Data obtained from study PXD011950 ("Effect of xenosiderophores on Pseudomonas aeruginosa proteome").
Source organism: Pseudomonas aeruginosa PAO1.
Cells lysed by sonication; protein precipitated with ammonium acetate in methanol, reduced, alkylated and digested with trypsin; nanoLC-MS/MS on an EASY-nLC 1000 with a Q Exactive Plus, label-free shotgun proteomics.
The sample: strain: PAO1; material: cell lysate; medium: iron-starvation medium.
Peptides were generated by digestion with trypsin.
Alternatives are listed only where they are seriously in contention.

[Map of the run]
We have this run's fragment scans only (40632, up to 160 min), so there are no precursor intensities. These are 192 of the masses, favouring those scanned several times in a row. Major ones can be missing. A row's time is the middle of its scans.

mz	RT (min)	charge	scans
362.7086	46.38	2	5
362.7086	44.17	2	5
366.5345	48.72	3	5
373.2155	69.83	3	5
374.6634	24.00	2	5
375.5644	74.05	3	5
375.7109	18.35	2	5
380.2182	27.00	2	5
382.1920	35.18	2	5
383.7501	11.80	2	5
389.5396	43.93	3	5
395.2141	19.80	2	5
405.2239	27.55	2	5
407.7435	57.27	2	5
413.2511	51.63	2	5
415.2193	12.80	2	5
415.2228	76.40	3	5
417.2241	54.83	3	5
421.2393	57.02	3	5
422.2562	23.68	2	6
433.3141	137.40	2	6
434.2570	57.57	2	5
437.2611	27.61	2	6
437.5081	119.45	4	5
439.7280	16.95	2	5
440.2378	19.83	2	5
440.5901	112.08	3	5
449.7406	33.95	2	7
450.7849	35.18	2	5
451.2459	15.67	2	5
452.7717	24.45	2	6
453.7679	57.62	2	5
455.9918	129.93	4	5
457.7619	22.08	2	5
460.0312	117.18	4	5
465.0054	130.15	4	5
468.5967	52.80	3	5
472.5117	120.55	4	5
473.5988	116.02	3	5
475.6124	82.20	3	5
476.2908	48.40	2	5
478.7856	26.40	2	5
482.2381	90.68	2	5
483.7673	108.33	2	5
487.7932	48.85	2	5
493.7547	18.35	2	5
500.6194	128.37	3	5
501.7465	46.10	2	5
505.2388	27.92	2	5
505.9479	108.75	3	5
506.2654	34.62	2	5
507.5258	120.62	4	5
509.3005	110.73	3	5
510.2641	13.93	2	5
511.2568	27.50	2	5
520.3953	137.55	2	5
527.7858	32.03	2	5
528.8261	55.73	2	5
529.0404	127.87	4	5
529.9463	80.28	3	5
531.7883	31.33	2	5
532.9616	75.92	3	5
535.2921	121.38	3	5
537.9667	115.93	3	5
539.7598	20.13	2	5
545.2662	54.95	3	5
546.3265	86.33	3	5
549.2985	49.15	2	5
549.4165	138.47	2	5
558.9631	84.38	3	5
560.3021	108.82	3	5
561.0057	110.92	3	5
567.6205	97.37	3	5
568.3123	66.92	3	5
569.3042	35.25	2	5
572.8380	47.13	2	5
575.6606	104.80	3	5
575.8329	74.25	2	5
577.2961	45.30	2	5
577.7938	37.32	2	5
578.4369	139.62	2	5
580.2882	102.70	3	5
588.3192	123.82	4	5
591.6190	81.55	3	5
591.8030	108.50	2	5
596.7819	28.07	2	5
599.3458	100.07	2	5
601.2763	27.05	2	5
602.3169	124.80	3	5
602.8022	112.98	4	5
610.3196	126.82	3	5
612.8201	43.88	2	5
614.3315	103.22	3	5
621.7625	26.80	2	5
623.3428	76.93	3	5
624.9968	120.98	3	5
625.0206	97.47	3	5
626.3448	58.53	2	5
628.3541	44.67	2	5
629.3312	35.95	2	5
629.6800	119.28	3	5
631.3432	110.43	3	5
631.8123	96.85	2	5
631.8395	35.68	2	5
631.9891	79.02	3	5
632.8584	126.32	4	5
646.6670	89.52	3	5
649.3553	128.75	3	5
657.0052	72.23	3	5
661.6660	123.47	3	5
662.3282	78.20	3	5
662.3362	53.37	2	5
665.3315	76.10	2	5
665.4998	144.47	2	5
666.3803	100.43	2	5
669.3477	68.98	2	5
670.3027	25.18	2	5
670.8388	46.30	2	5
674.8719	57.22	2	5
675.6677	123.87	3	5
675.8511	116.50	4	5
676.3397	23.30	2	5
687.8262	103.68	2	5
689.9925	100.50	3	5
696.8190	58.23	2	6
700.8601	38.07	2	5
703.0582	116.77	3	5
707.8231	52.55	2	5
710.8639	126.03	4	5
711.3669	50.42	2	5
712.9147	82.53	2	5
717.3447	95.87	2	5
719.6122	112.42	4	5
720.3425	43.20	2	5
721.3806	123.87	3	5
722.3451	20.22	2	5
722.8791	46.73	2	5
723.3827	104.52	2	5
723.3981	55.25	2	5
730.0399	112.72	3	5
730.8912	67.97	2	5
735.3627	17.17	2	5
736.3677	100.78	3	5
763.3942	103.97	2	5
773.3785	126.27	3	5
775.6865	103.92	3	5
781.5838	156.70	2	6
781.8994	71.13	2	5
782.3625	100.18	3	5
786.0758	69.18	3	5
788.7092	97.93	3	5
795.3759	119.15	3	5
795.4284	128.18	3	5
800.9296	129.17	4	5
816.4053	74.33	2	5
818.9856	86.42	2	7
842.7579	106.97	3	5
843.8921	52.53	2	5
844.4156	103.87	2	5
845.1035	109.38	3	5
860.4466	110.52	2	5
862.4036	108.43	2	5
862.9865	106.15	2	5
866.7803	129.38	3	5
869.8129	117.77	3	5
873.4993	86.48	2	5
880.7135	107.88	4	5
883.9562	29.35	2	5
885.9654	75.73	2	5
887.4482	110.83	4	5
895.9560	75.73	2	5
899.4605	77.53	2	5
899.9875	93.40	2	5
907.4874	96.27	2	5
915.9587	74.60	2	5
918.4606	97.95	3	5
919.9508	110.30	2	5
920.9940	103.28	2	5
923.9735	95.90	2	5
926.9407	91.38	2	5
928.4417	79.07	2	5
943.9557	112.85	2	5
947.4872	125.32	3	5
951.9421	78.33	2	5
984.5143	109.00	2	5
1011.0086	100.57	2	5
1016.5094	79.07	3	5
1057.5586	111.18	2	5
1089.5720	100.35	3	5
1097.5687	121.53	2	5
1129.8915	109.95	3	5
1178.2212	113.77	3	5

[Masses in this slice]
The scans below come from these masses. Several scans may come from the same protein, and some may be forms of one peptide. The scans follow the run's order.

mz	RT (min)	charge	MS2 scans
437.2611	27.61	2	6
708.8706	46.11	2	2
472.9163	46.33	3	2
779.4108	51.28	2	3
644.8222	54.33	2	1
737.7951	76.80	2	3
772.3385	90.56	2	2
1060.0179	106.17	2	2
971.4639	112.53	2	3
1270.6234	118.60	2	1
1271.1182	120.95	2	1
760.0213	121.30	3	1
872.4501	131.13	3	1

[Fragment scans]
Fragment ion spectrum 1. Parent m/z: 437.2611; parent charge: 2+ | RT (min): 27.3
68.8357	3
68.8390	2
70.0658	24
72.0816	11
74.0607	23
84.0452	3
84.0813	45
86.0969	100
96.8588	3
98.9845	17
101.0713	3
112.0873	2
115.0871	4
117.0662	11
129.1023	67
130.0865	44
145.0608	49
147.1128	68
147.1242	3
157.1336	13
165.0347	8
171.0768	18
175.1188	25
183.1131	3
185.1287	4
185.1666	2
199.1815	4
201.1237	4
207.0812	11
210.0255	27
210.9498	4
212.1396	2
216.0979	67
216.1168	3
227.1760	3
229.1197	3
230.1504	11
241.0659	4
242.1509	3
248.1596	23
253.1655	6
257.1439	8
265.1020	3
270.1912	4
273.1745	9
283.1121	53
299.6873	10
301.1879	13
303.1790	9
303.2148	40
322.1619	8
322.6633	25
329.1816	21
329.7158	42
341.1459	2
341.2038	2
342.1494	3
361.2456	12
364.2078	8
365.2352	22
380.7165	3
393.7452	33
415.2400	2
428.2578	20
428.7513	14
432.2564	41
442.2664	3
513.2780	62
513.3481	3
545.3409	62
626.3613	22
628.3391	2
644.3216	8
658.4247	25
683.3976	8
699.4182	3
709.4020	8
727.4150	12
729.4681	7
Candidate sequences:
- SGALIEKR: high, 99%
Source protein: Leucine--tRNA ligase (leuS, Q9HX33)
Marked peaks: 86.10 = imm(L/I) | 216.10 = b3 | 545.34 = y4 | 145.06 = b2 | 84.08 = imm(K-NH3) | 329.72 = y5++ | 432.26 = y3 | 303.21 = y2 | 393.75 = y7++ | 658.42 = y5 | 175.12 = y1 | 365.24 = y6++ | 329.18 = b4 | 428.26 = precursor-H2O++ | 428.75 = precursor-NH3++ | 301.19 = a4 | 157.13 = AL-CO internal | 117.07 = a2 | 273.17 = y4++ | 729.47 = y6 | 199.18 = LI-CO internal | 185.13 = AL internal | 242.15 = GAL internal | 442.27 = b5 | 84.05 = imm(E-H2O) | 227.18 = LI internal | 341.20 = b7-H2O++ | 112.09 = imm(R-NH3)

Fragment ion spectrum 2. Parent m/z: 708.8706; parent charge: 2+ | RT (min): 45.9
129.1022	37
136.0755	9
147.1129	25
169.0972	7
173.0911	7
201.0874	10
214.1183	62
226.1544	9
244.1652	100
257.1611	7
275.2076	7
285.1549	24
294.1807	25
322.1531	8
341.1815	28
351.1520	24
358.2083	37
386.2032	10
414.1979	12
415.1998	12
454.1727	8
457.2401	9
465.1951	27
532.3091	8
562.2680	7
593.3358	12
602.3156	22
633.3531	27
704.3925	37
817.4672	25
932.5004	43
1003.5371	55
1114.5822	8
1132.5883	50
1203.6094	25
Candidate sequences:
- GGVAEADIATQEKK: high, 99%
Source protein: Leucine--tRNA ligase (leuS, Q9HX33)
Marked peaks: 214.12 = b3 | 1003.54 = y9 | 1132.59 = y10 | 932.50 = y8 | 129.10 = y1-H2O | 704.39 = y6 | 633.35 = y5 | 817.47 = y7 | 1203.61 = y11 | 147.11 = y1 | 285.15 = b4 | 602.32 = y11++ | 414.20 = b5 | 386.20 = a5 | 201.09 = AE internal | 1114.58 = y10-H2O | 532.31 = y4 | 275.21 = y2 | 173.09 = AT internal | 257.16 = a4

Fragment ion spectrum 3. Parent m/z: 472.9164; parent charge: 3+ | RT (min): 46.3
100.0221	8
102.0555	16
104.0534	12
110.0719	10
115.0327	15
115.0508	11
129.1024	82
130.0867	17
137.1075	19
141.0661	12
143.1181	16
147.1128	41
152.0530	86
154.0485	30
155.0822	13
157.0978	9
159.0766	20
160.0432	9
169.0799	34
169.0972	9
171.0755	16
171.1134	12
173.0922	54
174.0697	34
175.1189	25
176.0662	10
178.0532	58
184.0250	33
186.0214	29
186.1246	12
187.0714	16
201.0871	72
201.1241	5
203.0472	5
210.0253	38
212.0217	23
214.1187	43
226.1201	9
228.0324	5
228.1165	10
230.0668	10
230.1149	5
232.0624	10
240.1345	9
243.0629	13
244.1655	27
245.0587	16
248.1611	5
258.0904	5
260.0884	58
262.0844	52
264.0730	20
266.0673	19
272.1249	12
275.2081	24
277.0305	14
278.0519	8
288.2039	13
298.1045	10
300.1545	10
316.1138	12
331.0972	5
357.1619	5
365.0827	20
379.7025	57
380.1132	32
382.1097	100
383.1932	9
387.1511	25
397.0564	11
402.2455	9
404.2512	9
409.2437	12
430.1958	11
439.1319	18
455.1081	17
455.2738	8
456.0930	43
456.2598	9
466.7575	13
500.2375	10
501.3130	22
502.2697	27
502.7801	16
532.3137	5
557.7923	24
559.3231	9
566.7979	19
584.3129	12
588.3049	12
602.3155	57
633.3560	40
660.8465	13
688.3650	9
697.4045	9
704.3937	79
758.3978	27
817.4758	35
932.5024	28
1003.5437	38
Same neutral mass as scan 2, in a different charge state and at about the same time. The peaks in common include that scan's y2, y4, y5, y6, y7, y8, y9 and y11++.
Candidate sequences:
- GGVAEADIATQEKK: high, 99%
Source protein: Leucine--tRNA ligase (leuS, Q9HX33)
Marked peaks: 129.10 = y1-H2O | 704.39 = y6 | 602.32 = y11++ | 214.12 = b3 | 147.11 = y1 | 633.36 = y5 | 1003.54 = y9 | 817.48 = y7 | 932.50 = y8 | 502.27 = y9++ | 387.15 = AEAD internal | 275.21 = y2 | 557.79 = y10-H2O++ | 566.80 = y10++ | 130.09 = y1-NH3 | 102.06 = imm(E) | 466.76 = y8++ | 272.12 = AEA internal | 409.24 = y7++ | 316.11 = EAD internal | 186.12 = a3 | 430.20 = ATQE internal | 115.05 = b2 | 298.10 = EAD-H2O internal | 300.15 = VAE internal | 404.25 = y3 | 532.31 = y4

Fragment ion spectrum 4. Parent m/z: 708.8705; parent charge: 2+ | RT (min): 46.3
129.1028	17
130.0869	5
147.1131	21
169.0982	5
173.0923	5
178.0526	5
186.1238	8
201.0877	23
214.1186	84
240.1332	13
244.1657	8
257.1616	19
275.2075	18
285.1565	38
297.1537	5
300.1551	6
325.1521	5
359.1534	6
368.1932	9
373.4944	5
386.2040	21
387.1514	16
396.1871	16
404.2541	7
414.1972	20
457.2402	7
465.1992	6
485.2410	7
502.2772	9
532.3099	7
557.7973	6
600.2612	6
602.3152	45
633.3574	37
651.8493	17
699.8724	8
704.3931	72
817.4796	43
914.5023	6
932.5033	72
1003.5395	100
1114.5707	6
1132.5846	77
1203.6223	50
The same precursor as scan 2 and at about the same time. The peaks in common include scan 2's y5, y6, y7, y8, y9, y10, y11 and y11++.
Candidate sequences:
- GGVAEADIATQEKK: high, 99%
Source protein: Leucine--tRNA ligase (leuS, Q9HX33)
Marked peaks: 1003.54 = y9 | 214.12 = b3 | 1132.58 = y10 | 704.39 = y6 | 932.50 = y8 | 1203.62 = y11 | 602.32 = y11++ | 817.48 = y7 | 285.16 = b4 | 633.36 = y5 | 201.09 = AE internal | 386.20 = a5 | 147.11 = y1 | 414.20 = b5 | 257.16 = a4 | 275.21 = y2 | 651.85 = y12++ | 129.10 = y1-H2O | 387.15 = AEAD internal | 396.19 = b5-H2O | 502.28 = y9++ | 699.87 = precursor-H2O++ | 186.12 = a3 | 457.24 = a6 | 404.25 = y3 | 485.24 = b6 | 532.31 = y4 | 557.80 = y10-H2O++ | 600.26 = b7 | 359.15 = TQE internal | 914.50 = y8-H2O | 1114.57 = y10-H2O | 300.16 = VAE internal | 130.09 = y1-NH3 | 173.09 = AT internal

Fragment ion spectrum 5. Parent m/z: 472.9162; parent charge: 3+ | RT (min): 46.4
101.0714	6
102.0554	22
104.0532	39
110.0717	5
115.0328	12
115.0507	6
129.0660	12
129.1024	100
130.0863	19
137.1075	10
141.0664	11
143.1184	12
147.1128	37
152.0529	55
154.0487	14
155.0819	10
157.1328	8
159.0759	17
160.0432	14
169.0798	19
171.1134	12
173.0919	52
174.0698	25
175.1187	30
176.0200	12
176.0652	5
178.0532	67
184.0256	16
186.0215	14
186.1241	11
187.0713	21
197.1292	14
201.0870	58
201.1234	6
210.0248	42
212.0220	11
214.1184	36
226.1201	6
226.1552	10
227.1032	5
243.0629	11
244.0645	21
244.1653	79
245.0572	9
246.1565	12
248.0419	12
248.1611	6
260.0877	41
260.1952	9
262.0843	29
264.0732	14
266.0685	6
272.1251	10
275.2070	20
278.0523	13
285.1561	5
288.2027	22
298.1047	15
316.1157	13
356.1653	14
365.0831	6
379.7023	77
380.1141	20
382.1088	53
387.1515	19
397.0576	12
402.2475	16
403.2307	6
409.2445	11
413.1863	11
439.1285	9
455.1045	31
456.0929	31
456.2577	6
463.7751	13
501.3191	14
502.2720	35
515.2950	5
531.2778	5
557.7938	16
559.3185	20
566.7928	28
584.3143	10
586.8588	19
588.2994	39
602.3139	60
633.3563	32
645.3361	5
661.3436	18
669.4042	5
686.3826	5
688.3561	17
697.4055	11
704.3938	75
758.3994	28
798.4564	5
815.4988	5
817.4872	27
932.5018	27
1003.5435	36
The same neutral mass as scan 2, at another charge and at about the same time. Shared peaks include scan 2's b4, y1, y2, y5, y6, y8, y9 and y11++.
Candidate sequences:
- GGVAEADIATQEKK: high, 99%
Source protein: Leucine--tRNA ligase (leuS, Q9HX33)
Marked peaks: 129.10 = y1-H2O | 704.39 = y6 | 602.31 = y11++ | 147.11 = y1 | 214.12 = b3 | 1003.54 = y9 | 502.27 = y9++ | 633.36 = y5 | 566.79 = y10++ | 932.50 = y8 | 817.49 = y7 | 102.06 = imm(E) | 275.21 = y2 | 130.09 = y1-NH3 | 387.15 = AEAD internal | 557.79 = y10-H2O++ | 298.10 = EAD-H2O internal | 316.12 = EAD internal | 409.24 = y7++ | 186.12 = a3 | 272.13 = AEA internal | 115.05 = b2 | 101.07 = imm(Q) | 285.16 = b4 | 686.38 = y6-H2O

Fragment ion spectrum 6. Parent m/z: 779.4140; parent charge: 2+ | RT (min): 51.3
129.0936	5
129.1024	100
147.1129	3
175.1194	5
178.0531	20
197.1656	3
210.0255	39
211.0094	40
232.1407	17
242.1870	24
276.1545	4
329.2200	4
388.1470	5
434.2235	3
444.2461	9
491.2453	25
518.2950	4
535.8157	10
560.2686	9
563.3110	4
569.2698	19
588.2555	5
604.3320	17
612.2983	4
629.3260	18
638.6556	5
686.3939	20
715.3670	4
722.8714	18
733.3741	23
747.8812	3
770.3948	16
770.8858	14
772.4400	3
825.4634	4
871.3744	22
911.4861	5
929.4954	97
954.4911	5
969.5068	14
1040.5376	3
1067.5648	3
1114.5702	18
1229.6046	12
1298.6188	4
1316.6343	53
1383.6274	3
Candidate sequences:
- LKSDGQPVEIGGTEK: fairly high, 90%
Source protein: Leucine--tRNA ligase (leuS, Q9HX33)
Marked peaks: 129.10 = y1-H2O | 929.50 = y9 | 1316.63 = y13 | 491.25 = y5 | 242.19 = b2 | 733.37 = y7 | 722.87 = y14++ | 1114.57 = y11 | 629.33 = b6 | 604.33 = y6 | 1229.60 = y12 | 444.25 = b4 | 911.49 = y9-H2O | 388.15 = SDGQ internal | 954.49 = b9 | 276.15 = y2 | 1298.62 = y13-H2O | 329.22 = b3 | 612.30 = b6-NH3 | 715.37 = y7-H2O | 147.11 = y1 | 434.22 = y4 | 1067.56 = b10 | 1040.54 = y10-NH3

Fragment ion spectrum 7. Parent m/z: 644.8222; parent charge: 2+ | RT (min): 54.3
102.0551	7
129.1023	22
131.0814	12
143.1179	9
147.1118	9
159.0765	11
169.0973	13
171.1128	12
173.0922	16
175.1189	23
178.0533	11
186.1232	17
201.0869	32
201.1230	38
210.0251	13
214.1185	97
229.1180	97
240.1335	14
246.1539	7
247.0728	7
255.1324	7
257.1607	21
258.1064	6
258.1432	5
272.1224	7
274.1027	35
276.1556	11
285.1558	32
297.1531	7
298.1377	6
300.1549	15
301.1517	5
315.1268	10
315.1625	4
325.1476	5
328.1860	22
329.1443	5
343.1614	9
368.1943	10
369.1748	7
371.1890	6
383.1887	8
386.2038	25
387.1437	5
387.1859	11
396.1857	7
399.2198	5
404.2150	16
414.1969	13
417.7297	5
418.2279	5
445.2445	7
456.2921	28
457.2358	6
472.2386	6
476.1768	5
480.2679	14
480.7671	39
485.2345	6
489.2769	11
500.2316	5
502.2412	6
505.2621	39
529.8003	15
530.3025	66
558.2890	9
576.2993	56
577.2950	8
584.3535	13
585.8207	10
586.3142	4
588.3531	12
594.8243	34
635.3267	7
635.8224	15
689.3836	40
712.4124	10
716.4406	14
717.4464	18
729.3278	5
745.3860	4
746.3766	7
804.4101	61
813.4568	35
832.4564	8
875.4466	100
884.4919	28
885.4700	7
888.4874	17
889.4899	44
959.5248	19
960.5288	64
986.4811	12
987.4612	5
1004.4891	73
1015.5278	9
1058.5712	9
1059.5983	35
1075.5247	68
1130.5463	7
Against scan 4, this peptide measures about 128.10 Da lighter. Recurring here: scan 4's b3, b4, b5, b6 and y1. Moved by the same mass: that scan's y3 to 276.16 (y2 here), y4 to 404.22 (y3 here), y5 to 505.26 (y4 here), y6 to 576.30 (y5 here), y7 to 689.38 (y6 here).
Candidate sequences:
- GGVAEADIATQEK: high, 99%
Source protein: Leucine--tRNA ligase (leuS, Q9HX33)
Marked peaks: 875.45 = y8 | 214.12 = b3 | 1004.49 = y9 | 1075.52 = y10 | 804.41 = y7 | 576.30 = y5 | 689.38 = y6 | 505.26 = y4 | 285.16 = b4 | 386.20 = y3-H2O | 129.10 = y1-H2O | 257.16 = a4 | 186.12 = a3 | 404.22 = y3 | 635.82 = precursor-H2O++ | 300.15 = VAE internal | 414.20 = b5 | 986.48 = y9-H2O | 387.19 = y3-NH3 | 276.16 = y2 | 558.29 = y5-H2O | 147.11 = y1 | 396.19 = b5-H2O | 102.06 = imm(E) | 272.12 = AEA internal | 485.23 = b6 | 987.46 = y9-NH3 | 301.15 = ATQ internal | 258.14 = y2-H2O
Probably mixed in: VEVAGDKVNVTR (2+, m/z 643.86): 175.12 = y1 | 229.12 = b2 | 328.19 = b3 | 489.28 = y4 | 716.44 = y6 | 888.49 = y8 | 959.52 = y9

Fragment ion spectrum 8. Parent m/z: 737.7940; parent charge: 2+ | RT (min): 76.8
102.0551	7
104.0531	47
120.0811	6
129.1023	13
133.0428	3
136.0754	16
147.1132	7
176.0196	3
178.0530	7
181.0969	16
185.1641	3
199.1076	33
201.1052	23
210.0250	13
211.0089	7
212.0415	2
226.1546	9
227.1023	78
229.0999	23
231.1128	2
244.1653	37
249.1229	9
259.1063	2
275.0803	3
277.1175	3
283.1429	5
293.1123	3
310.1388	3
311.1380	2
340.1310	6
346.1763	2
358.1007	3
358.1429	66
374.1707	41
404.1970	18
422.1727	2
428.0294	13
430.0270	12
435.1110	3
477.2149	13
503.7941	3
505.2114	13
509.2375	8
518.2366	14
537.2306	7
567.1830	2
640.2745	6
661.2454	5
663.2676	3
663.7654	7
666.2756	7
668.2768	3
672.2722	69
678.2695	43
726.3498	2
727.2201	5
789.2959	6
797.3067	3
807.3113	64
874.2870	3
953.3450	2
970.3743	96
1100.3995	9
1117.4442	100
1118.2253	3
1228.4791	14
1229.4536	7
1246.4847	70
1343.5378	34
Candidate sequences:
- MPEFYEC[+57.0215]NC[+57.0215]PK: high, 99%
Source protein: Leucine--tRNA ligase (leuS, Q9HX33)
Marked peaks: 1117.44 = y8 | 970.37 = y7 | 227.10 = PE internal | 1246.48 = y9 | 672.27 = y10++ | 358.14 = b3 | 807.31 = y6 | 104.05 = imm(M) | 678.27 = y5 | 374.17 = PEF internal | 244.17 = y2 | 1343.54 = y10 | 199.11 = PE-CO internal | 201.11 = a2 | 229.10 = b2 | 404.20 = y3 | 136.08 = imm(Y) | 518.24 = y4 | 1228.48 = y9-H2O | 505.21 = b4 | 129.10 = y1-H2O | 477.21 = a4 | 226.15 = y2-H2O | 249.12 = EF-CO internal | 102.06 = imm(E) | 666.28 = PEFYE internal | 663.77 = y10-NH3++ | 1229.45 = y9-NH3 | 147.11 = y1 | 537.23 = PEFY internal | 640.27 = a5 | 120.08 = imm(F) | 340.13 = b3-H2O | 789.30 = y6-H2O | 661.25 = y5-NH3 | 283.14 = FY-CO internal | 663.27 = y10-H2O++ | 668.28 = b5 | 293.11 = YE internal | 435.11 = C[+57.0215]NC[+57.0215] internal | 275.08 = C[+57.0215]N internal | 133.04 = imm(C(cam)) | 277.12 = EF internal | 953.35 = y7-NH3 | 311.14 = FY internal | 259.11 = EF-H2O internal | 567.18 = YEC[+57.0215]N internal

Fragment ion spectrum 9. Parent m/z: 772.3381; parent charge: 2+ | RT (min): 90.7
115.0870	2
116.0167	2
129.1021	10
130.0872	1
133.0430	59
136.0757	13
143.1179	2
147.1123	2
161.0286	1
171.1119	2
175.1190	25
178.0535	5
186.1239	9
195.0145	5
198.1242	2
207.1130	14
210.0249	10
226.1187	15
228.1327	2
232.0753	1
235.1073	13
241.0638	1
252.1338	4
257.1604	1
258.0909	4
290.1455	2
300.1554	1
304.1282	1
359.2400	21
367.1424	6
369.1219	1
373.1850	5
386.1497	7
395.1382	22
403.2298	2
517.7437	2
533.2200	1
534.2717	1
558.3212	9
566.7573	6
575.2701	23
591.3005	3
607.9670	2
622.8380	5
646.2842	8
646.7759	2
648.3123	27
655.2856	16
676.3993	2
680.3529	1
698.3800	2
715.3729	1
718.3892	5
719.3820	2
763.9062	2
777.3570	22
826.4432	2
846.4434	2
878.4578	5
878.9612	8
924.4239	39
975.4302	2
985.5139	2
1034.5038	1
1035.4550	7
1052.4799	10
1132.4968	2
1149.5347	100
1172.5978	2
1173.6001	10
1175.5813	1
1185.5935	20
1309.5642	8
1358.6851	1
Candidate sequences:
- YAC[+57.0215]PQFEGGMLDR: high, 99%
Source protein: Leucine--tRNA ligase (leuS, Q9HX33)
Marked peaks: 1149.53 = y10 | 133.04 = imm(C(cam)) | 924.42 = y8 | 648.31 = y6 | 175.12 = y1 | 575.27 = y10++ | 395.14 = b3 | 777.36 = y7 | 655.29 = y11++ | 226.12 = PQ internal | 207.11 = a2 | 136.08 = imm(Y) | 235.11 = b2 | 1052.48 = y9 | 646.28 = y11-H2O++ | 1309.56 = y11 | 386.15 = C[+57.0215]PQ internal | 1035.46 = y9-NH3 | 367.14 = a3 | 566.76 = y10-NH3++ | 373.19 = PQF internal | 258.09 = C[+57.0215]P internal | 403.23 = y3 | 646.78 = y11-NH3++ | 517.74 = y9-H2O++ | 198.12 = PQ-CO internal | 290.15 = y2 | 534.27 = y4 | 533.22 = C[+57.0215]PQF internal | 232.08 = AC[+57.0215] internal

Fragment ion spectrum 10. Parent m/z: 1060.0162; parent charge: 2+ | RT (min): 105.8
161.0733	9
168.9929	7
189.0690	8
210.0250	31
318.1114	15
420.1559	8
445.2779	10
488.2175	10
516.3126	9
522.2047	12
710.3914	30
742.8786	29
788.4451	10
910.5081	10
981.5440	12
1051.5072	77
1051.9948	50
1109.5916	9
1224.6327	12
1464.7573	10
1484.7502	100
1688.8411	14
Candidate sequences:
- GMEIGFPYDQASIGHAGQLK: high, 99%
Source protein: Leucine--tRNA ligase (leuS, Q9HX33)
Marked peaks: 1484.75 = y14 | 1051.51 = precursor-NH3++ | 710.39 = y7 | 742.88 = y14++ | 318.11 = b3 | 1688.84 = y16 | 1224.63 = y12 | 981.54 = y10 | 488.22 = b5 | 445.28 = y4 | 910.51 = y9 | 516.31 = y5 | 161.07 = a2 | 189.07 = b2

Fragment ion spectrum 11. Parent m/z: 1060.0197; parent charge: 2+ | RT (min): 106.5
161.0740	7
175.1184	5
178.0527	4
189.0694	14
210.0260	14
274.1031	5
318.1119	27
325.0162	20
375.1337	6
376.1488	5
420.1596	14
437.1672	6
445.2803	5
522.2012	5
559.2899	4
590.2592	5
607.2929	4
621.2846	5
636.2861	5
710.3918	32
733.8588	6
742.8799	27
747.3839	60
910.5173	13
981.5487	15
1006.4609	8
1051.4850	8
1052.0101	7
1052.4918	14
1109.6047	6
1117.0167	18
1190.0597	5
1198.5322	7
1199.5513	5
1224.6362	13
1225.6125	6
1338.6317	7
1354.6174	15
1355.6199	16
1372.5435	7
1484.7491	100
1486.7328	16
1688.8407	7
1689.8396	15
Same precursor as scan 10. Recurring here: that scan's y4, y7, y9, y10, y12, y14, y14++ and y16.
Candidate sequences:
- GMEIGFPYDQASIGHAGQLK: high, 99%
Source protein: Leucine--tRNA ligase (leuS, Q9HX33)
Marked peaks: 1484.75 = y14 | 710.39 = y7 | 318.11 = b3 | 742.88 = y14++ | 981.55 = y10 | 189.07 = b2 | 910.52 = y9 | 1224.64 = y12 | 1688.84 = y16 | 161.07 = a2 | 1109.60 = y11 | 445.28 = y4 | 376.15 = PYD internal

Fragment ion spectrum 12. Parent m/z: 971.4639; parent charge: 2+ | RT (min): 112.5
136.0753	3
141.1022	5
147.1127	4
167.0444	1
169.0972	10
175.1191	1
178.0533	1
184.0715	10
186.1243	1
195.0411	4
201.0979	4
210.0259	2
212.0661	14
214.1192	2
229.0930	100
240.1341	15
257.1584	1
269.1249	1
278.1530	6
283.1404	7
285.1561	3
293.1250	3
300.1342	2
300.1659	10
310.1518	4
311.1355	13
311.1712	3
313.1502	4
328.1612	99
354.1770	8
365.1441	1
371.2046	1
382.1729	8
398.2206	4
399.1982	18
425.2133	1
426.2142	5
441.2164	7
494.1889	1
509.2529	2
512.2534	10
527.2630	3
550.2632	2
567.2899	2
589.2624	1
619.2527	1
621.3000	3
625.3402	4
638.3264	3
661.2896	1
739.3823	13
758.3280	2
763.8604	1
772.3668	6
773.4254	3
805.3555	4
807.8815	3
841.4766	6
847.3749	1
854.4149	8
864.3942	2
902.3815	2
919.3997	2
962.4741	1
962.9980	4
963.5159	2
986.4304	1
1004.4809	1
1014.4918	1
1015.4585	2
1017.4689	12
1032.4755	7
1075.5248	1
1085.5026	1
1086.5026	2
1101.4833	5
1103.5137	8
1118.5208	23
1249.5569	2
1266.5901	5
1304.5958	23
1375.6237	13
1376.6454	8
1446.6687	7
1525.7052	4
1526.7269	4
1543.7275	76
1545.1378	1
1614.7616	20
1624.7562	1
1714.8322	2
Candidate sequences:
- NNVAPAAWTYDNIAYMK: high, 99%
Source protein: Leucine--tRNA ligase (leuS, Q9HX33)
Marked peaks: 229.09 = b2 | 328.16 = b3 | 1543.73 = y13 | 1118.52 = y9 | 1304.60 = y10 | 1614.76 = y14 | 399.20 = b4 | 240.13 = APA internal | 212.07 = b2-NH3 | 1375.62 = y11 | 739.38 = y6 | 311.14 = b3-NH3 | 1017.47 = y8 | 300.17 = a3 | 169.10 = AP internal | 512.25 = y4 | 382.17 = b4-NH3 | 854.41 = y7 | 1446.67 = y12 | 441.22 = y3 | 278.15 = y2 | 772.37 = y13++ | 426.21 = PAAW internal | 141.10 = AP-CO internal | 1101.48 = y9-NH3 | 310.15 = b3-H2O | 147.11 = y1 | 201.10 = a2 | 625.34 = y5 | 1525.71 = y13-H2O | 638.33 = b7 | 285.16 = NVA internal | 621.30 = b7-NH3 | 311.17 = APAA internal | 527.26 = PAAWT internal | 807.88 = y14++ | 136.08 = imm(Y) | 550.26 = b6-NH3 | 214.12 = NV internal | 567.29 = b6 | 186.12 = NV-CO internal | 763.86 = y13-NH3++ | 371.20 = a4 | 494.19 = TYDN internal

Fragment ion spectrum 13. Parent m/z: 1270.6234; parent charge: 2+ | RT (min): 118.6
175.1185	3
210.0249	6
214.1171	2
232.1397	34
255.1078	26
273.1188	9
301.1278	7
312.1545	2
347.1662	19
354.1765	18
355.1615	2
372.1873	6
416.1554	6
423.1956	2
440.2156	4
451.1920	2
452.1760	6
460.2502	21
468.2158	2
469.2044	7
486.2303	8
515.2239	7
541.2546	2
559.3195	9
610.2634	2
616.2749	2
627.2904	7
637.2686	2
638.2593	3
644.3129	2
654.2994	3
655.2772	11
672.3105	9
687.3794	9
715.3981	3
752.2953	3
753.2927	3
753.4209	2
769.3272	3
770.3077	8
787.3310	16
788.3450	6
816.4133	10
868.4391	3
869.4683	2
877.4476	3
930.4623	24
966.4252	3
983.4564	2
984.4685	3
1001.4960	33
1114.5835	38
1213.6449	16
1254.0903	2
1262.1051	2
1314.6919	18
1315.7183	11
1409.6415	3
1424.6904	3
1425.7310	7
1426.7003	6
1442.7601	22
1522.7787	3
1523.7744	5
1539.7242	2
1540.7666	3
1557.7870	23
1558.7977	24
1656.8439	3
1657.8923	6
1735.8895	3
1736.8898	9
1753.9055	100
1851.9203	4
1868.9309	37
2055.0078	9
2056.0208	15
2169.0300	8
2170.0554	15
Candidate sequences:
- NGTVNWDPVDQTVLANEQVIDGR: high, 99%
Source protein: Leucine--tRNA ligase (leuS, Q9HX33)
Marked peaks: 1753.91 = y16 | 1114.58 = y10 | 1868.93 = y17 | 232.14 = y2 | 1001.50 = y9 | 255.11 = b3-H2O | 1558.80 = y14 isotope | 930.46 = y8 | 1557.79 = y14 | 1442.76 = y13 | 460.25 = y4 | 347.17 = y3 | 354.18 = b4-H2O | 1314.69 = y12 | 1213.64 = y11 | 787.33 = b7 | 2056.02 = y18 isotope | 655.28 = b6-NH3 | 816.41 = y7 | 273.12 = b3 | 2055.01 = y18 | 1736.89 = y16-NH3 | 559.32 = y5 | 687.38 = y6 | 672.31 = b6 | 2169.03 = y19 | 486.23 = b5 | 770.31 = b7-NH3 | 301.13 = NW internal | 515.22 = VNWD internal | 469.20 = b5-NH3 | 1425.73 = y13-NH3 | 372.19 = b4 | 416.16 = NWD internal | 440.22 = PVDQ internal | 1851.92 = y17-NH3 | 769.33 = b7-H2O | 877.45 = y16++ | 1656.84 = y15 | 1735.89 = y16-H2O | 1409.64 = b13-NH3 | 1540.77 = y14-NH3 | 654.30 = b6-H2O | 175.12 = y1 | 966.43 = b9-NH3 | 984.47 = y9-NH3 | 1262.11 = precursor-NH3++ | 468.22 = b5-H2O | 214.12 = VN internal | 983.46 = b9 | 1539.72 = b14 | 312.15 = DPV internal | 644.31 = a6 | 355.16 = b4-NH3

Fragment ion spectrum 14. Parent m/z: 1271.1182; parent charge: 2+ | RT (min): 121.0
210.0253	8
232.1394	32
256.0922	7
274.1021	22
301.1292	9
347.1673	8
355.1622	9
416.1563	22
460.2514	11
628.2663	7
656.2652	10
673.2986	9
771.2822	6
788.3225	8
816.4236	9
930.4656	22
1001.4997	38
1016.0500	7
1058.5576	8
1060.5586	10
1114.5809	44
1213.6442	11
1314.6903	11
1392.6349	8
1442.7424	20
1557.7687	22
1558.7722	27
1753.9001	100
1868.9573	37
Relative to scan 13, the neutral mass is about 0.99 Da heavier. Shared peaks include scan 13's y9, y10, y11, y12, y13, y14, y16 and y17. Shifted by that mass: scan 13's b3 to 274.10, b6 to 673.30, b7 to 788.32.
Candidate sequences:
- N[+0.9840]GTVNWDPVDQTVLANEQVIDGR: fairly high, 95%
Source protein: Leucine--tRNA ligase (leuS, Q9HX33)
Marked peaks: 1753.90 = y16 | 1114.58 = y10 | 1001.50 = y9 | 1868.96 = y17 | 232.14 = y2 | 1558.77 = y14 isotope | 416.16 = NWD internal | 274.10 = b3 | 1557.77 = y14 | 930.47 = y8 | 1442.74 = y13 | 460.25 = y4 | 1314.69 = y12 | 1213.64 = y11 | 656.27 = b6-NH3 | 673.30 = b6 | 816.42 = y7 | 301.13 = NW internal | 355.16 = b4-H2O | 788.32 = b7 | 347.17 = y3 | 256.09 = b3-H2O | 771.28 = b7-NH3

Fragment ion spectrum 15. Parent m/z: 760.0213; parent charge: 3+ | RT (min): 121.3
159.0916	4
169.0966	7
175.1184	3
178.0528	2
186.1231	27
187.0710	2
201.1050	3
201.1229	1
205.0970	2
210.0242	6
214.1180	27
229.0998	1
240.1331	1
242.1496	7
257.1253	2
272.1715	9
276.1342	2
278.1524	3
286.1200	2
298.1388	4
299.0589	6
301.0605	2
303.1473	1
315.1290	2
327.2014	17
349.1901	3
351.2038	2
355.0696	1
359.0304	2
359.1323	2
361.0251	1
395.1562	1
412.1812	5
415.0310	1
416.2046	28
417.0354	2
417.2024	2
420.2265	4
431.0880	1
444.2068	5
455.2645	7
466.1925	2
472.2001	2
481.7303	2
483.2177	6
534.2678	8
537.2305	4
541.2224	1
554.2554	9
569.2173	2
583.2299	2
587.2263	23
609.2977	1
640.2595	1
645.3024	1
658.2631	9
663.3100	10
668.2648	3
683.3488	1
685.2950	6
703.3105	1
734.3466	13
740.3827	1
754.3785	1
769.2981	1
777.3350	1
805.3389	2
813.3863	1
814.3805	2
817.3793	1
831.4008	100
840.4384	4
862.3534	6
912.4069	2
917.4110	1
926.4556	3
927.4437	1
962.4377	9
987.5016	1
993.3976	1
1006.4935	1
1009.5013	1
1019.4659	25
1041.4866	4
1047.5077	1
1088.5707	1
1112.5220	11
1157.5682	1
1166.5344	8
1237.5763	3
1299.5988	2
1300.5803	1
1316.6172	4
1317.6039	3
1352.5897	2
Candidate sequences:
- NVLQPMGWDAFGMPAENAAMK: high, 99%
Source protein: Leucine--tRNA ligase (leuS, Q9HX33)
Marked peaks: 831.40 = y8 | 416.20 = y8++ | 214.12 = b2 | 186.12 = a2 | 1019.47 = y10 | 587.23 = PMGWD internal | 327.20 = b3 | 734.35 = y7 | 1112.52 = b10 | 663.31 = y6 | 554.26 = PAENAA internal | 962.44 = y9 | 658.26 = PMGWDA internal | 534.27 = y5 | 1166.53 = y11 | 169.10 = PA internal | 242.15 = LQ internal | 455.26 = b4 | 483.22 = PAENA internal | 412.18 = PAEN internal | 298.14 = PAE internal | 1316.62 = b12 | 159.09 = imm(W) | 1041.49 = b9 | 420.23 = y4 | 349.19 = y3 | 278.15 = y2 | 1237.58 = y12 | 926.46 = b8 | 201.11 = PM-CO internal | 286.12 = PMG internal | 472.20 = PMGW internal | 276.13 = AFG internal | 814.38 = y8-NH3 | 912.41 = y17++ | 315.13 = AEN internal | 187.07 = DA internal | 1352.59 = y13 | 257.13 = NAA internal | 359.13 = GWD internal | 1299.60 = b12-NH3 | 205.10 = FG internal | 481.73 = y9++ | 229.10 = PM internal | 813.39 = y8-H2O | 645.30 = y6-H2O | 740.38 = b7 | 683.35 = b6

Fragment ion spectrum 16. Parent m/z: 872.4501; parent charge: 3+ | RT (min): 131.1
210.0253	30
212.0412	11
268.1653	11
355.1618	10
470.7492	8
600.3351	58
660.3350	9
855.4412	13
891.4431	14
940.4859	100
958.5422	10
Candidate sequences:
- ITAYAEELLESLDNLPGWPEQVK: low, 60%
- another sequence or form: low, 40%
Source protein: Leucine--tRNA ligase (leuS, Q9HX33), if the peptide is right
Marked peaks: 940.49 = y8 | 600.34 = y5 | 891.44 = b8 | 268.17 = b3-H2O | 355.16 = PEQ internal | 470.75 = y8++

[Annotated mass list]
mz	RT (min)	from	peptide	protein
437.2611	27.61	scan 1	SGALIEKR	leuS
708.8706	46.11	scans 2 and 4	GGVAEADIATQEKK	leuS
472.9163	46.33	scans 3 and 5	GGVAEADIATQEKK	leuS
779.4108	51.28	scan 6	LKSDGQPVEIGGTEK	leuS
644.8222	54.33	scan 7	GGVAEADIATQEK	leuS
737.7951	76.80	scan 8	MPEFYEC[+57.0215]NC[+57.0215]PK	leuS
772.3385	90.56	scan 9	YAC[+57.0215]PQFEGGMLDR	leuS
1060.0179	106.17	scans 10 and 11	GMEIGFPYDQASIGHAGQLK	leuS
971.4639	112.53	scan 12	NNVAPAAWTYDNIAYMK	leuS
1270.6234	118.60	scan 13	NGTVNWDPVDQTVLANEQVIDGR	leuS
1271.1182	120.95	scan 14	N[+0.9840]GTVNWDPVDQTVLANEQVIDGR	leuS
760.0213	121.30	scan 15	NVLQPMGWDAFGMPAENAAMK	leuS
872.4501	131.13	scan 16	ITAYAEELLESLDNLPGWPEQVK (uncertain)	leuS, if the peptide is right

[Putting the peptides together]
- Scans 1, 2, 3, 4, 5, 6, 7, 8, 9, 10, 11, 12, 13, 14 and 15: 10 peptides of Leucine--tRNA ligase (leuS, Q9HX33). These scans cover residues 72-109, 153-175, 179-186, 229-248, 292-305, 480-490, 515-527 and 618-632 of its 873 residues. Scan 16 may belong here too.